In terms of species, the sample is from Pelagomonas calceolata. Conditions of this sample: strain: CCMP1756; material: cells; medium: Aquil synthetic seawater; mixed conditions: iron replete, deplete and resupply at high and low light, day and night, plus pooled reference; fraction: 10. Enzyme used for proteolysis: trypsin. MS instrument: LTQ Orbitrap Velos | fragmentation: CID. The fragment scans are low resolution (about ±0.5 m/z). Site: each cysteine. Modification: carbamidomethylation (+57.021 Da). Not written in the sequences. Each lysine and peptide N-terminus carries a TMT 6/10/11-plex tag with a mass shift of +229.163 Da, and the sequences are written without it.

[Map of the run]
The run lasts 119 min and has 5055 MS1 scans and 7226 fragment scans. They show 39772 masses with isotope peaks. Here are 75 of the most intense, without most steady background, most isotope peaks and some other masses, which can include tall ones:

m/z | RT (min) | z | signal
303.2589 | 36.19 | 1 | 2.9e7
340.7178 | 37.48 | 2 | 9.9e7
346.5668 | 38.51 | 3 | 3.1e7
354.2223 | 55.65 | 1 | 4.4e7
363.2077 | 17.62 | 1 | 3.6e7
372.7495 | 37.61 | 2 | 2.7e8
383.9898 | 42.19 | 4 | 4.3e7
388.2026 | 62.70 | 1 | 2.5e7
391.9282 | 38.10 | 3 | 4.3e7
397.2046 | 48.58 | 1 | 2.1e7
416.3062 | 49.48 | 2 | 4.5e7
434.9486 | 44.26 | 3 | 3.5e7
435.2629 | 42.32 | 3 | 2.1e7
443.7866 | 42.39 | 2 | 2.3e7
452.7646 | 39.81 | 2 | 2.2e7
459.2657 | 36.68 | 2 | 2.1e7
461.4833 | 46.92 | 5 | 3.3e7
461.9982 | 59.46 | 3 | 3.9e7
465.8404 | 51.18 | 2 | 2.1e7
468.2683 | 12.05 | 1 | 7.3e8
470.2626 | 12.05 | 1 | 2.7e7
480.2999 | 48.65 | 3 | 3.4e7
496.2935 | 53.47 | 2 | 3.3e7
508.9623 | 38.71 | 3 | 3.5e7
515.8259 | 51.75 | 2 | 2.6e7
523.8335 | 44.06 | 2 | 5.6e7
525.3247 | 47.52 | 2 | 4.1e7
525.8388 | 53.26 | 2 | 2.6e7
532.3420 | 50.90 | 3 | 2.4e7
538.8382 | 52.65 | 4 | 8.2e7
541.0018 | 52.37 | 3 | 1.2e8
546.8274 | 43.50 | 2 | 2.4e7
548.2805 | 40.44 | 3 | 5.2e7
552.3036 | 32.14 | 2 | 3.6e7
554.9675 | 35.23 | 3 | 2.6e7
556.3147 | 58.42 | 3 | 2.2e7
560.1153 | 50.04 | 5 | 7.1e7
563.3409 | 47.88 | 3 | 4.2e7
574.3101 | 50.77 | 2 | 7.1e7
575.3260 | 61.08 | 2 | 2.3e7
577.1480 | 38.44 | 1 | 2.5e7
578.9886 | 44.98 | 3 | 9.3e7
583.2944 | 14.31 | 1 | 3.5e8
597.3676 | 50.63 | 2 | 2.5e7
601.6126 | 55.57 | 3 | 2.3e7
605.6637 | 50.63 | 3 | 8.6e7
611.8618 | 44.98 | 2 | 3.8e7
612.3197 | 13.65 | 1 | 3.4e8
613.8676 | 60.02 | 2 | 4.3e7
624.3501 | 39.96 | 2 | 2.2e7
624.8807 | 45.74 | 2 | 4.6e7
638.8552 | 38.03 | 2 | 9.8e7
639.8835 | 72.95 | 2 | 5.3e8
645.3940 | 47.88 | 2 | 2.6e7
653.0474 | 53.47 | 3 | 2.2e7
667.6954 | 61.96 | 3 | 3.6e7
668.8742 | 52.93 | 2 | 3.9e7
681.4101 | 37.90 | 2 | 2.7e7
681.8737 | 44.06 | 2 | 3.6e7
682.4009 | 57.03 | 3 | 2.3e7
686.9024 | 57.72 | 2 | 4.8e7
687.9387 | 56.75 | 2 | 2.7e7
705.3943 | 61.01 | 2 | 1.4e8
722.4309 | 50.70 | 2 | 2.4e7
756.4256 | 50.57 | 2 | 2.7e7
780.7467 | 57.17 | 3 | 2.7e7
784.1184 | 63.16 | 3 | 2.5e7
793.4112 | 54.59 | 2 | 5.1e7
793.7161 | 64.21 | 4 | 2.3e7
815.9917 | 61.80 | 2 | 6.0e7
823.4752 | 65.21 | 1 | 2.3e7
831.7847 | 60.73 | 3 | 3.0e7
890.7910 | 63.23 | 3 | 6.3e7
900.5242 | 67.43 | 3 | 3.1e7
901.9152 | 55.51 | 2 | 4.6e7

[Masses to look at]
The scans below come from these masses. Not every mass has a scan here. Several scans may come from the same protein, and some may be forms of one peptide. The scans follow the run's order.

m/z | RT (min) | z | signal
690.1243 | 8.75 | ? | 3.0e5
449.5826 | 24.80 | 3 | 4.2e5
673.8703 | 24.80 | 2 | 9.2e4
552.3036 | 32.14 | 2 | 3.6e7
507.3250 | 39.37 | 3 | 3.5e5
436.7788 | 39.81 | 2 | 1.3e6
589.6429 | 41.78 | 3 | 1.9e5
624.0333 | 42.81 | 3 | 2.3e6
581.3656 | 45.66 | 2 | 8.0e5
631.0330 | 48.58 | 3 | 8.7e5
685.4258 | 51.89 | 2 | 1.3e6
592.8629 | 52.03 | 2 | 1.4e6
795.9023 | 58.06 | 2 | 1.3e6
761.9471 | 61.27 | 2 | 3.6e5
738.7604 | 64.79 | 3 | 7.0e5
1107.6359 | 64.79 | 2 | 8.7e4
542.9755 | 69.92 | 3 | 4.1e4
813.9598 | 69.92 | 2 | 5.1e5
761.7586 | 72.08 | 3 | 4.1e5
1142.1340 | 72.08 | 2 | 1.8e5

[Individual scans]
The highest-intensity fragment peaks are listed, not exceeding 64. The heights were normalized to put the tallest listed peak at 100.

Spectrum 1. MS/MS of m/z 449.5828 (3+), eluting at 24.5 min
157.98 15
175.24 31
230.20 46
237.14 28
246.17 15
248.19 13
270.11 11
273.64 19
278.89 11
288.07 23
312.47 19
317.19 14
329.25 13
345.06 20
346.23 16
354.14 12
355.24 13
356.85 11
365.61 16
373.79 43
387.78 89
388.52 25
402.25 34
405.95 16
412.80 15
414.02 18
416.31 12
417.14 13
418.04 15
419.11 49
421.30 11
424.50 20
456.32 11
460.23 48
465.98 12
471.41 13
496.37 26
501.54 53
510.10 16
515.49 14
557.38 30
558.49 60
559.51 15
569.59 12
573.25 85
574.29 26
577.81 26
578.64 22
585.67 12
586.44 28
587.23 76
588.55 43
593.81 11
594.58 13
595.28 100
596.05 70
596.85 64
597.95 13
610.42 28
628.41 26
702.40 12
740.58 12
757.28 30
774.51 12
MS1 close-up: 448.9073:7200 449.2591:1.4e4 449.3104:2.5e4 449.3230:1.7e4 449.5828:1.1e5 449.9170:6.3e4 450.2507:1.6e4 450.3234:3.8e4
Interpreted peaks:
* 175.24 = y1
* 460.23 = y4
* 573.25 = y5
* 702.40 = y6
* 317.19 = b1
* 237.14 = b2 2+
* 774.51 = b5
* 501.54 = b7 2+
* 558.49 = b8 2+
* 587.23 = b9 2+
First choice: SRTAEINNGR - 99%

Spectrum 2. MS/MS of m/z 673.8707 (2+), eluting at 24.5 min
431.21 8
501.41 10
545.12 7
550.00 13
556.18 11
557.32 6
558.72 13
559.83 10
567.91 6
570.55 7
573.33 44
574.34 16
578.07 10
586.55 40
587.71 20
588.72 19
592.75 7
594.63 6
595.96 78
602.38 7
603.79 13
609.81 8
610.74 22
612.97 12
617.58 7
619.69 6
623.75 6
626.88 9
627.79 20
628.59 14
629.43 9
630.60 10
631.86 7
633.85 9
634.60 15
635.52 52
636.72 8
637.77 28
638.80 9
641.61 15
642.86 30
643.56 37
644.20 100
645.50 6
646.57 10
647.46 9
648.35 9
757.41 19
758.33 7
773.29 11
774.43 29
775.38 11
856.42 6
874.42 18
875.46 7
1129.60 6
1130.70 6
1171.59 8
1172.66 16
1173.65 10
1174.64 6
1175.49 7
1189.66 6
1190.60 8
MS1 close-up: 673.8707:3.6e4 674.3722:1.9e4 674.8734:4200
Same neutral mass as scan 1, at another charge and at about the same time. Recurring here: scan 1's b5, b7 2+ and y5.
Interpreted peaks:
* 573.33 = y5
* 773.29 = y7
* 874.42 = y8
* 574.34 = b3
* 645.50 = b4
* 774.43 = b5
* 501.41 = b7 2+
* 1172.66 = b9
* 856.42 = y8-H2O
* 757.41 = b5-NH3
* 556.18 = y5-NH3 or b3-H2O
* 758.33 = b5-NH3 13C
* 775.38 = b5 13C
* 875.46 = y8 13C
* 1173.65 = b9 13C
First choice: SRTAEINNGR - 99%

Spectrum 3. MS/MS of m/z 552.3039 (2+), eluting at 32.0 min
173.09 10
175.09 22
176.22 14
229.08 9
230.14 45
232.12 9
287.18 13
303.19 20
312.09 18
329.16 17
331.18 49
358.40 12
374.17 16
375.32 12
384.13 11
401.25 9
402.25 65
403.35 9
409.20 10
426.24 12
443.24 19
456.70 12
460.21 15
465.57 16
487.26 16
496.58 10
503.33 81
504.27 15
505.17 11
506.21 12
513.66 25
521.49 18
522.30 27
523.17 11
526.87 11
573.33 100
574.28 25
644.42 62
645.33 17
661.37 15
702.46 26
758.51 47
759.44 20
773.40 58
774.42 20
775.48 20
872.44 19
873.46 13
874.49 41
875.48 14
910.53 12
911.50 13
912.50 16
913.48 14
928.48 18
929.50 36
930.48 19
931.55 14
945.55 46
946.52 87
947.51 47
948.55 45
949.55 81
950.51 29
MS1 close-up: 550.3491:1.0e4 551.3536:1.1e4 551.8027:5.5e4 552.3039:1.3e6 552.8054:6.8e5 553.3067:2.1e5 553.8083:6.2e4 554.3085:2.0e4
Relative to scan 1, this peptide measures about 243.13 Da lighter. Shared peaks include that scan's y1, y4, y5 and y6.
Interpreted peaks:
* 175.09 = y1
* 232.12 = y2
* 460.21 = y4
* 573.33 = y5
* 287.18 = y5 2+
* 702.46 = y6
* 773.40 = y7
* 331.18 = b1
* 402.25 = b2
* 644.42 = b4
* 758.51 = b5
* 872.44 = b6
* 929.50 = b7
* 329.16 = y3-NH3
* 443.24 = y4-NH3
* 911.50 = b7-H2O
* 912.50 = b7-NH3
* 303.19 = a1
* 503.33 = a3
* 403.35 = b2 13C
* 574.28 = y5 13C
* 645.33 = b4 13C
* 759.44 = b5 13C
* 774.42 = y7 13C
* 873.46 = b6 13C
* 930.48 = b7 13C
First choice: TAEINNGR - 99%

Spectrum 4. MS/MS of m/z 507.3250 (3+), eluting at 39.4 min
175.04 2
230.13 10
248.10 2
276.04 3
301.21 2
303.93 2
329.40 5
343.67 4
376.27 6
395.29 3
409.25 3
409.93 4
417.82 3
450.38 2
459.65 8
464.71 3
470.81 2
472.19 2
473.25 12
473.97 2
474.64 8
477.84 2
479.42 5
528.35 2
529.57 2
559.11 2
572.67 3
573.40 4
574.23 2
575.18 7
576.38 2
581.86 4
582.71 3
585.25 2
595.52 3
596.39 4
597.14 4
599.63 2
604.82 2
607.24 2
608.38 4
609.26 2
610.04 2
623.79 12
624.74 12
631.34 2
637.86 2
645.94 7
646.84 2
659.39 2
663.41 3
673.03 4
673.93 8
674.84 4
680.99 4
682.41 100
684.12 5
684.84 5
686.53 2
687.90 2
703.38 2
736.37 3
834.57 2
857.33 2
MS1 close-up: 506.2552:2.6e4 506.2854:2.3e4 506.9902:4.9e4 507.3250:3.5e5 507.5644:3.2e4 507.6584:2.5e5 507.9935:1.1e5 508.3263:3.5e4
Interpreted peaks:
* 376.27 = y1
* 417.82 = y5 2+
* 596.39 = y6 2+
* 686.53 = b2
* 473.25 = b4 2+
First choice: VKMQAQK - 90%

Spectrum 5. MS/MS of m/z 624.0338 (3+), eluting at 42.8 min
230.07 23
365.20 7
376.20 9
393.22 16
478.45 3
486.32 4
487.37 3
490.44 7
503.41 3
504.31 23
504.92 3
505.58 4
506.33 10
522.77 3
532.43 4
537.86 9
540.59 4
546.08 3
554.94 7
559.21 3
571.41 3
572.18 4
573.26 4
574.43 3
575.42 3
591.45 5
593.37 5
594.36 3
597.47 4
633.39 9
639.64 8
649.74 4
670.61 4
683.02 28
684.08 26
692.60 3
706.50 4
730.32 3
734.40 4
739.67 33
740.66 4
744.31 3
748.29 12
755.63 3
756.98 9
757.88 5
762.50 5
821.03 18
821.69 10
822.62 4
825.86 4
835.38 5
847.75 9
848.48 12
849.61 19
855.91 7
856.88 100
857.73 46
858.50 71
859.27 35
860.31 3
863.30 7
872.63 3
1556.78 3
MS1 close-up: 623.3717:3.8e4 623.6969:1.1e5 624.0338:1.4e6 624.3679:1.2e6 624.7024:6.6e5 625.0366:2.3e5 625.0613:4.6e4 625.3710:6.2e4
Interpreted peaks:
* 376.20 = y1
* 504.31 = y2
* 633.39 = y3
* 762.50 = y4
* 639.64 = y7 2+
* 683.02 = y8 2+
* 739.67 = y9 2+
* 393.22 = b1
* 506.33 = b2
* 593.37 = b3
* 554.94 = b6 2+
* 748.29 = b9 2+
* 486.32 = y2-H2O
* 744.31 = y4-H2O
* 575.42 = b3-H2O
* 365.20 = a1
First choice: YLSGKTEEQK - 99%

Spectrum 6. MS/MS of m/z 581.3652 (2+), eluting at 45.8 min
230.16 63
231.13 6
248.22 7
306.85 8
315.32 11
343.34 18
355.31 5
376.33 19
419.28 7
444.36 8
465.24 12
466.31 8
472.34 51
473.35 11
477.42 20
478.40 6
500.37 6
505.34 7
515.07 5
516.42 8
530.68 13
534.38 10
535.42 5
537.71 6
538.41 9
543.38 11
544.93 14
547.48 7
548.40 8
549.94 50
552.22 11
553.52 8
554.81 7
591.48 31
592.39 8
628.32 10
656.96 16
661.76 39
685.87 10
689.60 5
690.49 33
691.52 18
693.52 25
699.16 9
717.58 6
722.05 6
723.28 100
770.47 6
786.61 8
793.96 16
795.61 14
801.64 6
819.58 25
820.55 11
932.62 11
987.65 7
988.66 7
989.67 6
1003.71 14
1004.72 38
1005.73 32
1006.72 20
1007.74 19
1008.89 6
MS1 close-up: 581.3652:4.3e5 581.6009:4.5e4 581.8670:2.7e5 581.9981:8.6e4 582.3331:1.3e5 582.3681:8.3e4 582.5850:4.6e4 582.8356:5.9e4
Interpreted peaks:
* 376.33 = y1
* 477.42 = y2
* 534.38 = y3
* 591.48 = y4
* 690.49 = y5
* 819.58 = y6
* 343.34 = b1
* 472.34 = b2
* 628.32 = b4
* 786.61 = b6
* 516.42 = y3-H2O
* 801.64 = y6-H2O
* 553.52 = b3-H2O
* 315.32 = a1
* 444.36 = a2
* 543.38 = a3
* 473.35 = b2 13C
* 478.40 = y2 13C
* 592.39 = y4 13C
* 691.52 = y5 13C
* 820.55 = y6 13C
First choice: IEVGGTK - 99%

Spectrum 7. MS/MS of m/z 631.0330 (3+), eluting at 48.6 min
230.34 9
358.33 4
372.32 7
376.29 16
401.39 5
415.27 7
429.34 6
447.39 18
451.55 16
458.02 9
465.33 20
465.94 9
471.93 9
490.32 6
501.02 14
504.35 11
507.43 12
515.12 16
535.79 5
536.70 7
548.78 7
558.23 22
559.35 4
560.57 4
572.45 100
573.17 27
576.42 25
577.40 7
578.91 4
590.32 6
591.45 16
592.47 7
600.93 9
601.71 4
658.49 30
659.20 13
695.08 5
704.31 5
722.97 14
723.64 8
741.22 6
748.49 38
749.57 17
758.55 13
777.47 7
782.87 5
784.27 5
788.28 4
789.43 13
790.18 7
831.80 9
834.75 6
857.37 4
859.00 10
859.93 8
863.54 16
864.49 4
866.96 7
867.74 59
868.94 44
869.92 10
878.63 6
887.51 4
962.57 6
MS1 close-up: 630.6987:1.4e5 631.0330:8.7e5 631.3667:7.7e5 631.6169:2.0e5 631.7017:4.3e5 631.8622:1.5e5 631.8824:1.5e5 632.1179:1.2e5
Interpreted peaks:
* 376.29 = y1
* 447.39 = y2
* 576.42 = y3
* 748.49 = y5
* 863.54 = y6
* 962.57 = y7
* 372.32 = b3 2+
* 465.33 = b4 2+
* 515.12 = b5 2+
* 572.45 = b6 2+
* 600.93 = b7 2+
* 658.49 = b8 2+
* 722.97 = b9 2+
* 758.55 = b10 2+
* 358.33 = y1-H2O
* 429.34 = y2-H2O
* 577.40 = y3 13C
* 749.57 = y5 13C
* 864.49 = y6 13C
First choice: GKVWVDGDEAK - 99%

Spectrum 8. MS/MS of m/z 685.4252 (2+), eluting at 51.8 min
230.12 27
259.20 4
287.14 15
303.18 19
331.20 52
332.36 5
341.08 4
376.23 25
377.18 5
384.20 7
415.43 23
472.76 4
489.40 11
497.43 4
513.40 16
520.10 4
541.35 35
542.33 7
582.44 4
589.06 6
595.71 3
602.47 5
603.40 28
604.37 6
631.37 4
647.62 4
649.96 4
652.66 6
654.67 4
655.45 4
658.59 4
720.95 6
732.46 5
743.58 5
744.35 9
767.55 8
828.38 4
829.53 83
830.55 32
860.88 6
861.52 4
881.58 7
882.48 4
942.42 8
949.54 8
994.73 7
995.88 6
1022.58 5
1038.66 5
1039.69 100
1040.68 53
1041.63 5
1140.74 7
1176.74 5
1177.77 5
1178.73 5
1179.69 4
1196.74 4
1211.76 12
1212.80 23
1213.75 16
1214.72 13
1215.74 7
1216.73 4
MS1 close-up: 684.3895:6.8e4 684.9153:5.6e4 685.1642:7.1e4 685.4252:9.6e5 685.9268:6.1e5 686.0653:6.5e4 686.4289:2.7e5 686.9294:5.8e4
Interpreted peaks:
* 376.23 = y1
* 489.40 = y2
* 603.40 = y3
* 732.46 = y4
* 829.53 = y5
* 415.43 = y5 2+
* 942.42 = y6
* 1039.69 = y7
* 331.20 = b1
* 541.35 = b3
* 767.55 = b5
* 881.58 = b6
* 994.73 = b7
* 1022.58 = y7-NH3
* 303.18 = a1
* 513.40 = a3
* 377.18 = y1 13C
* 542.33 = b3 13C
* 604.37 = y3 13C
* 830.55 = y5 13C
* 882.48 = b6 13C
* 995.88 = b7 13C
* 1040.68 = y7 13C
First choice: TPLPENLK - 99%

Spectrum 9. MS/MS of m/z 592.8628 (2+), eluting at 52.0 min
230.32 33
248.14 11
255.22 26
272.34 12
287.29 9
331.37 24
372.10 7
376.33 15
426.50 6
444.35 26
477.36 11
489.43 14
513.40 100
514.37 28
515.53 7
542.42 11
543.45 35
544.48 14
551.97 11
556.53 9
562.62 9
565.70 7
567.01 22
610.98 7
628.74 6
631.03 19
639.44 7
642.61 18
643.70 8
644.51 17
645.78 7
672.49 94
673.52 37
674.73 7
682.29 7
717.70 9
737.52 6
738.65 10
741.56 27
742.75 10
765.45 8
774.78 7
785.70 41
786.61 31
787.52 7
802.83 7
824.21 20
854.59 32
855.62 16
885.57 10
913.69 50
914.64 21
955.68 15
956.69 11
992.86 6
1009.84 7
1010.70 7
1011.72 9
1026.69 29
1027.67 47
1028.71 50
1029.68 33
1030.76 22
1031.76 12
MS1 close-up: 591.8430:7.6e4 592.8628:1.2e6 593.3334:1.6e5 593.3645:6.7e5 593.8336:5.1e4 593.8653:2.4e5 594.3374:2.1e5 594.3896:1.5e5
Interpreted peaks:
* 272.34 = y2
* 513.40 = y4
* 741.56 = y6
* 854.59 = y7
* 331.37 = b1
* 444.35 = b2
* 543.45 = b3
* 672.49 = b4
* 785.70 = b5
* 913.69 = b6
* 1010.70 = b7
* 255.22 = y2-NH3
* 426.50 = b2-H2O
* 644.51 = a4
* 514.37 = y4 13C
* 544.48 = b3 13C
* 673.52 = b4 13C
* 742.75 = y6 13C
* 855.62 = y7 13C
* 914.64 = b6 13C
First choice: TLVELQPR - 99%

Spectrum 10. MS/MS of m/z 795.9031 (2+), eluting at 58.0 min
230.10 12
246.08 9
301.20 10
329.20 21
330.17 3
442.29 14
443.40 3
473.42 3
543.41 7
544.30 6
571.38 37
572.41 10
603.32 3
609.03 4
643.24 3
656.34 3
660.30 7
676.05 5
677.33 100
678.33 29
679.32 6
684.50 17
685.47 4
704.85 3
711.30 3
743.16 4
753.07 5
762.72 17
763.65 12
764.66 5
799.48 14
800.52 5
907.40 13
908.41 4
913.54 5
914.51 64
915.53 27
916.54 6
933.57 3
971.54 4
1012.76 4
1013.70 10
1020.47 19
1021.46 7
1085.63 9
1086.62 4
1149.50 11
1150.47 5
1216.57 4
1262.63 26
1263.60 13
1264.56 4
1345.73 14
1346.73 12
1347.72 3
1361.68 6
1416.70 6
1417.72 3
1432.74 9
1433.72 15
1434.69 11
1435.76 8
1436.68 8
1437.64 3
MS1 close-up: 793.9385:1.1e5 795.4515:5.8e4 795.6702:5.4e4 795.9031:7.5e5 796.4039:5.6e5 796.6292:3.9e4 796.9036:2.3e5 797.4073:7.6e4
Interpreted peaks:
* 246.08 = y2
* 677.33 = y6
* 907.40 = y8
* 1020.47 = y9
* 1149.50 = y10
* 1262.63 = y11
* 329.20 = b1
* 442.29 = b2
* 571.38 = b3
* 684.50 = b4
* 799.48 = b5
* 914.51 = b6
* 971.54 = b7
* 1085.63 = b8
* 1216.57 = b9
* 1345.73 = b10
* 1416.70 = b11
* 603.32 = y5-NH3
* 660.30 = y6-NH3
* 301.20 = a1
* 543.41 = a3
* 443.40 = b2 13C
* 572.41 = b3 13C
* 678.33 = y6 13C
* 685.47 = b4 13C
* 800.52 = b5 13C
* 908.41 = y8 13C
* 915.53 = b6 13C
* 1021.46 = y9 13C
* 1086.62 = b8 13C
* 1150.47 = y10 13C
* 1263.60 = y11 13C
* 1346.73 = b10 13C
* 1417.72 = b11 13C
First choice: VLELDDGNMEAR - 99%

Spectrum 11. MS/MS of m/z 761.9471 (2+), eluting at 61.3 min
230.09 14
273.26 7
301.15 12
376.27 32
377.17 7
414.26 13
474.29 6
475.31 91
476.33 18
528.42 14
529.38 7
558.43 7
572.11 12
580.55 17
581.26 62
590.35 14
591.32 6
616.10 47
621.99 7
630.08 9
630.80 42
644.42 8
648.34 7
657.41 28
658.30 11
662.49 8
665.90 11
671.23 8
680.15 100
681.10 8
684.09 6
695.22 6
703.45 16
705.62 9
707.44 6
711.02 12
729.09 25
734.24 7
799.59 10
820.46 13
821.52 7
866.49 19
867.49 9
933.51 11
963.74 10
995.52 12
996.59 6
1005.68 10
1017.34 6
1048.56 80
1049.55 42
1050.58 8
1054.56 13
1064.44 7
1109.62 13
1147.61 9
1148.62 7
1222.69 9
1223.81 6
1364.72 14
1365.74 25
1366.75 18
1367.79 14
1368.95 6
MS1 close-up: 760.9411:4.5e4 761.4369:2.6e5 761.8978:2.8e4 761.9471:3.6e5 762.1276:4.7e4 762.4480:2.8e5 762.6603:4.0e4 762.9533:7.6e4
Interpreted peaks:
* 376.27 = y1
* 475.31 = y2
* 590.35 = y3
* 703.45 = y4
* 866.49 = y5
* 995.52 = y6
* 1109.62 = y7
* 1222.69 = y8
* 301.15 = b1
* 414.26 = b2
* 528.42 = b3
* 657.41 = b4
* 820.46 = b5
* 933.51 = b6
* 1048.56 = b7
* 1147.61 = b8
* 273.26 = a1
* 377.17 = y1 13C
* 476.33 = y2 13C
* 591.32 = y3 13C
* 658.30 = b4 13C
* 821.52 = b5 13C
* 867.49 = y5 13C
* 996.59 = y6 13C
* 1049.55 = b7 13C
* 1148.62 = b8 13C
* 1223.81 = y8 13C
First choice: ALNEYLDVK - 99%

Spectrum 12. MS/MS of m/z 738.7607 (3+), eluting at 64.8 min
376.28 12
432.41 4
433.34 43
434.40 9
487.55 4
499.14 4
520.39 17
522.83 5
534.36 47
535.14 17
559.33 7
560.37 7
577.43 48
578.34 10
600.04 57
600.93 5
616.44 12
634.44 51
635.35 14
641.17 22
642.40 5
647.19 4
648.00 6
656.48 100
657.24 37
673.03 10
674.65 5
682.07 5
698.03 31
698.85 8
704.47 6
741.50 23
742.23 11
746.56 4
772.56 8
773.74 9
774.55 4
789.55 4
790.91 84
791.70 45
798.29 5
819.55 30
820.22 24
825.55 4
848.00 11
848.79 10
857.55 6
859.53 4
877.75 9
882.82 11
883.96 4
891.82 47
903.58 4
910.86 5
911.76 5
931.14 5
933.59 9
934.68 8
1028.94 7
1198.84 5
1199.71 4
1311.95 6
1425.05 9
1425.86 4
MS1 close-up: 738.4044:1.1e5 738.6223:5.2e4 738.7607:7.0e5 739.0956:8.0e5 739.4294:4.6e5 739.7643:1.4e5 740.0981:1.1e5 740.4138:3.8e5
Interpreted peaks:
* 376.28 = y1
* 433.34 = y2
* 520.39 = y3
* 577.43 = y4
* 634.44 = y5
* 903.58 = y8
* 825.55 = b6
* 534.36 = b9 2+
* 1198.84 = b10
* 600.04 = b10 2+
* 656.48 = b11 2+
* 741.50 = b13 2+
* 790.91 = b14 2+
* 819.55 = b15 2+
* 848.00 = b16 2+
* 891.82 = b17 2+
* 559.33 = y4-H2O
* 616.44 = y5-H2O
* 772.56 = y7-H2O
* 434.40 = y2 13C
* 578.34 = y4 13C
* 635.35 = y5 13C
* 1199.71 = b10 13C
First choice: IISNPAGNAMLIGVGGSGK - 99%

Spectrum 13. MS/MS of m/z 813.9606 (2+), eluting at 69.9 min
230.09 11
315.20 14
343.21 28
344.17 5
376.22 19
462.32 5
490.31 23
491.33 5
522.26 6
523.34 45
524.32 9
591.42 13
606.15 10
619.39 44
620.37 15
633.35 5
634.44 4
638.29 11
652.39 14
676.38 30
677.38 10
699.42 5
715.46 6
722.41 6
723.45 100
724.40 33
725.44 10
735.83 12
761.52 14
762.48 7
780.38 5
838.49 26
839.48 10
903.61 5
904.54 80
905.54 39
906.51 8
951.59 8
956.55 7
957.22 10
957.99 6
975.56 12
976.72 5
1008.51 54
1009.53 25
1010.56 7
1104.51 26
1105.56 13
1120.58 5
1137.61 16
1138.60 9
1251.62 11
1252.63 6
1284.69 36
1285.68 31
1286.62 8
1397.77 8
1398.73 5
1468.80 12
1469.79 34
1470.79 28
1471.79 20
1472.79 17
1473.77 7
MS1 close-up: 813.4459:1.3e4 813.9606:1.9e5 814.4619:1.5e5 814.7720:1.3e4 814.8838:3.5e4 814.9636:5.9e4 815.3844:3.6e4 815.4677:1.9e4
Interpreted peaks:
* 376.22 = y1
* 523.34 = y2
* 652.39 = y3
* 723.45 = y4
* 838.49 = y5
* 951.59 = y6
* 1008.51 = y7
* 1137.61 = y8
* 1284.69 = y9
* 343.21 = b1
* 490.31 = b2
* 619.39 = b3
* 676.38 = b4
* 904.54 = b6
* 975.56 = b7
* 1104.51 = b8
* 1251.62 = b9
* 1120.58 = y8-NH3
* 315.20 = a1
* 462.32 = a2
* 591.42 = a3
* 761.52 = a5
* 491.33 = b2 13C
* 524.32 = y2 13C
* 620.37 = b3 13C
* 677.38 = b4 13C
* 724.40 = y4 13C
* 839.48 = y5 13C
* 905.54 = b6 13C
* 976.72 = b7 13C
* 1009.53 = y7 13C
* 1105.56 = b8 13C
* 1138.60 = y8 13C
* 1252.63 = b9 13C
* 1285.68 = y9 13C
First choice: IFEGIDAEFK - 99%

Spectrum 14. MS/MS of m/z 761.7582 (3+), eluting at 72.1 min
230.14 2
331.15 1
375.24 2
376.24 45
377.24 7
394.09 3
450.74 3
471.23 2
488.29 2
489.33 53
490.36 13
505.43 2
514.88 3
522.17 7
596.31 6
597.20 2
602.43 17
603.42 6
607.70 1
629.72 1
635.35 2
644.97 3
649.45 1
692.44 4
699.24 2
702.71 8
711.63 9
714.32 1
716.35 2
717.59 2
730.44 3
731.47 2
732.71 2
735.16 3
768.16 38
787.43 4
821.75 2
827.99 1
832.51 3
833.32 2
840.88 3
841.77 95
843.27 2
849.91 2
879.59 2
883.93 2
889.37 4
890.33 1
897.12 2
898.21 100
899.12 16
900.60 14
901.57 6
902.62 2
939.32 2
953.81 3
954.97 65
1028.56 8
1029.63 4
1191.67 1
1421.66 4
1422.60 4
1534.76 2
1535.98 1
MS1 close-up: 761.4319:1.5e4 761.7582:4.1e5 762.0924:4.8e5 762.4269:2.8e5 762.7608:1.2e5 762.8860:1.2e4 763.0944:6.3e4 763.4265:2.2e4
Interpreted peaks:
* 376.24 = y1
* 489.33 = y2
* 602.43 = y3
* 375.24 = y4 2+
* 692.44 = y9 2+
* 730.44 = b5
* 787.43 = b6
* 900.60 = b7
* 1028.56 = b8
* 514.88 = b8 2+
* 1191.67 = b9
* 596.31 = b9 2+
* 1421.66 = b11
* 711.63 = b11 2+
* 1534.76 = b12
* 768.16 = b12 2+
* 841.77 = b13 2+
* 898.21 = b14 2+
* 954.97 = b15 2+
* 644.97 = b10-H2O 2+
* 832.51 = b13-H2O 2+
* 702.71 = b11-H2O 2+ or b11-NH3 2+
* 377.24 = y1 13C
* 490.36 = y2 13C
* 603.42 = y3 13C
* 901.57 = b7 13C
* 1029.63 = b8 13C
* 1422.60 = b11 13C
First choice: VANDTGIQYDDIFILK - 99%

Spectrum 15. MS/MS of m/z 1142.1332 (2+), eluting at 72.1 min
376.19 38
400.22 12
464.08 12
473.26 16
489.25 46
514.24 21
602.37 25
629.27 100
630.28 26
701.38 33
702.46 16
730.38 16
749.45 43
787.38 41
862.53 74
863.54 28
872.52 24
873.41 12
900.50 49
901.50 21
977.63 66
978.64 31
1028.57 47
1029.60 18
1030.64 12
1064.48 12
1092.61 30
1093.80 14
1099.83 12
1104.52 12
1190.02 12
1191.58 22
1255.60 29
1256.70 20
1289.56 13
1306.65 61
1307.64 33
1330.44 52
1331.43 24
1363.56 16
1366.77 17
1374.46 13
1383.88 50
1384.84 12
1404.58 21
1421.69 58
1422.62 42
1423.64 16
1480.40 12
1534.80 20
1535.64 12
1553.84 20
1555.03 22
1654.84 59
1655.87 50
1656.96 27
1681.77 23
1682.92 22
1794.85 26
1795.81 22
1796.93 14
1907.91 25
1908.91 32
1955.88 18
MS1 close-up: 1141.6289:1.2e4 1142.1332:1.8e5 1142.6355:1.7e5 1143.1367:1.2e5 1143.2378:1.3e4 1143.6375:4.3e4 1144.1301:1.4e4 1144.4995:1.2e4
Same neutral mass as scan 14, in a different charge state and at about the same time. The peaks in common include that scan's b7, b8, b9, b11, b12, y1, y2 and y3.
Interpreted peaks:
* 376.19 = y1
* 489.25 = y2
* 602.37 = y3
* 749.45 = y4
* 862.53 = y5
* 977.63 = y6
* 1092.61 = y7
* 1255.60 = y8
* 1383.88 = y9
* 1553.84 = y11
* 1654.84 = y12
* 400.22 = b2
* 514.24 = b3
* 629.27 = b4
* 730.38 = b5
* 787.38 = b6
* 900.50 = b7
* 1028.57 = b8
* 1191.58 = b9
* 1306.65 = b10
* 1421.69 = b11
* 1534.80 = b12
* 1681.77 = b13
* 1794.85 = b14
* 1907.91 = b15
* 1366.77 = y9-NH3
* 1289.56 = b10-NH3
* 1404.58 = b11-NH3
* 872.52 = a7
* 630.28 = b4 13C
* 863.54 = y5 13C
* 901.50 = b7 13C
* 978.64 = y6 13C
* 1029.60 = b8 13C
* 1093.80 = y7 13C
* 1256.70 = y8 13C
* 1307.64 = b10 13C
* 1384.84 = y9 13C
* 1422.62 = b11 13C
* 1535.64 = b12 13C
* 1555.03 = y11 13C
* 1655.87 = y12 13C
* 1682.92 = b13 13C
* 1795.81 = b14 13C
* 1908.91 = b15 13C
First choice: VANDTGIQYDDIFILK - 99%

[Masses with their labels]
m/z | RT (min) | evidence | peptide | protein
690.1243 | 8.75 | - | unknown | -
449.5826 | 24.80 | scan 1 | SRTAEINNGR | Uncharacterized protein (A0A7S3ZS86)
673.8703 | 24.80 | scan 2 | SRTAEINNGR | Uncharacterized protein (A0A7S3ZS86)
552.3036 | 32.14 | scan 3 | TAEINNGR | Uncharacterized protein (A0A7S3ZS86)
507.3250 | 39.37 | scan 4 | VKMQAQK | peptidylprolyl isomerase (A0A8J2WV36)
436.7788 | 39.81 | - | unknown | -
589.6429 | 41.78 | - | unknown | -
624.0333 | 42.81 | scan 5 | YLSGKTEEQK | Uncharacterized protein (A0A7S3ZS86)
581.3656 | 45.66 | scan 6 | IEVGGTK | EF-hand domain-containing protein (A0A8J2SFN3)
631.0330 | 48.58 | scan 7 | GKVWVDGDEAK | peptidylprolyl isomerase (A0A8J2WV36)
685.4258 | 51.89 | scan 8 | TPLPENLK | EF-hand domain-containing protein (A0A8J2SFN3)
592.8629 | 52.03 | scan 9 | TLVELQPR | EF-hand domain-containing protein (A0A8J2SFN3)
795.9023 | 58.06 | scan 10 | VLELDDGNMEAR | peptidylprolyl isomerase (A0A8J2WV36)
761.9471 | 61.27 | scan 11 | ALNEYLDVK | EF-hand domain-containing protein (A0A8J2SFN3)
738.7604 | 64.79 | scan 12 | IISNPAGNAMLIGVGGSGK | EF-hand domain-containing protein (A0A8J2SFN3)
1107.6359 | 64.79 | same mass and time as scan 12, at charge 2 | IISNPAGNAMLIGVGGSGK | EF-hand domain-containing protein (A0A8J2SFN3)
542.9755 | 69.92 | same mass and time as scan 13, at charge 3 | IFEGIDAEFK | EF-hand domain-containing protein (A0A8J2SFN3)
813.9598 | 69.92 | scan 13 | IFEGIDAEFK | EF-hand domain-containing protein (A0A8J2SFN3)
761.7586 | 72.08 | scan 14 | VANDTGIQYDDIFILK | EF-hand domain-containing protein (A0A8J2SFN3)
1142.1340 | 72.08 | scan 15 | VANDTGIQYDDIFILK | EF-hand domain-containing protein (A0A8J2SFN3)

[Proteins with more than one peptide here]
- Scans 1, 2, 3 and 5: 3 peptides of Uncharacterized protein (PCAL00307_LOCUS7734, A0A7S3ZS86). These scans cover residues 213-222 and 225-234 of its 271 residues.
- Scans 4, 7 and 10: 3 peptides of peptidylprolyl isomerase (PECAL_2P26580, A0A8J2WV36). These scans cover residues 257-267, 476-487 and 495-501 of its 556 residues.
- Scans 6, 8, 9, 11, 12, 13, 14 and 15: 7 peptides of EF-hand domain-containing protein (PECAL_1P13140, A0A8J2SFN3). These scans cover residues 381-387, 1462-1471, 1509-1517, 1929-1936, 2067-2082, 2785-2803 and 4131-4138 of its 5524 residues.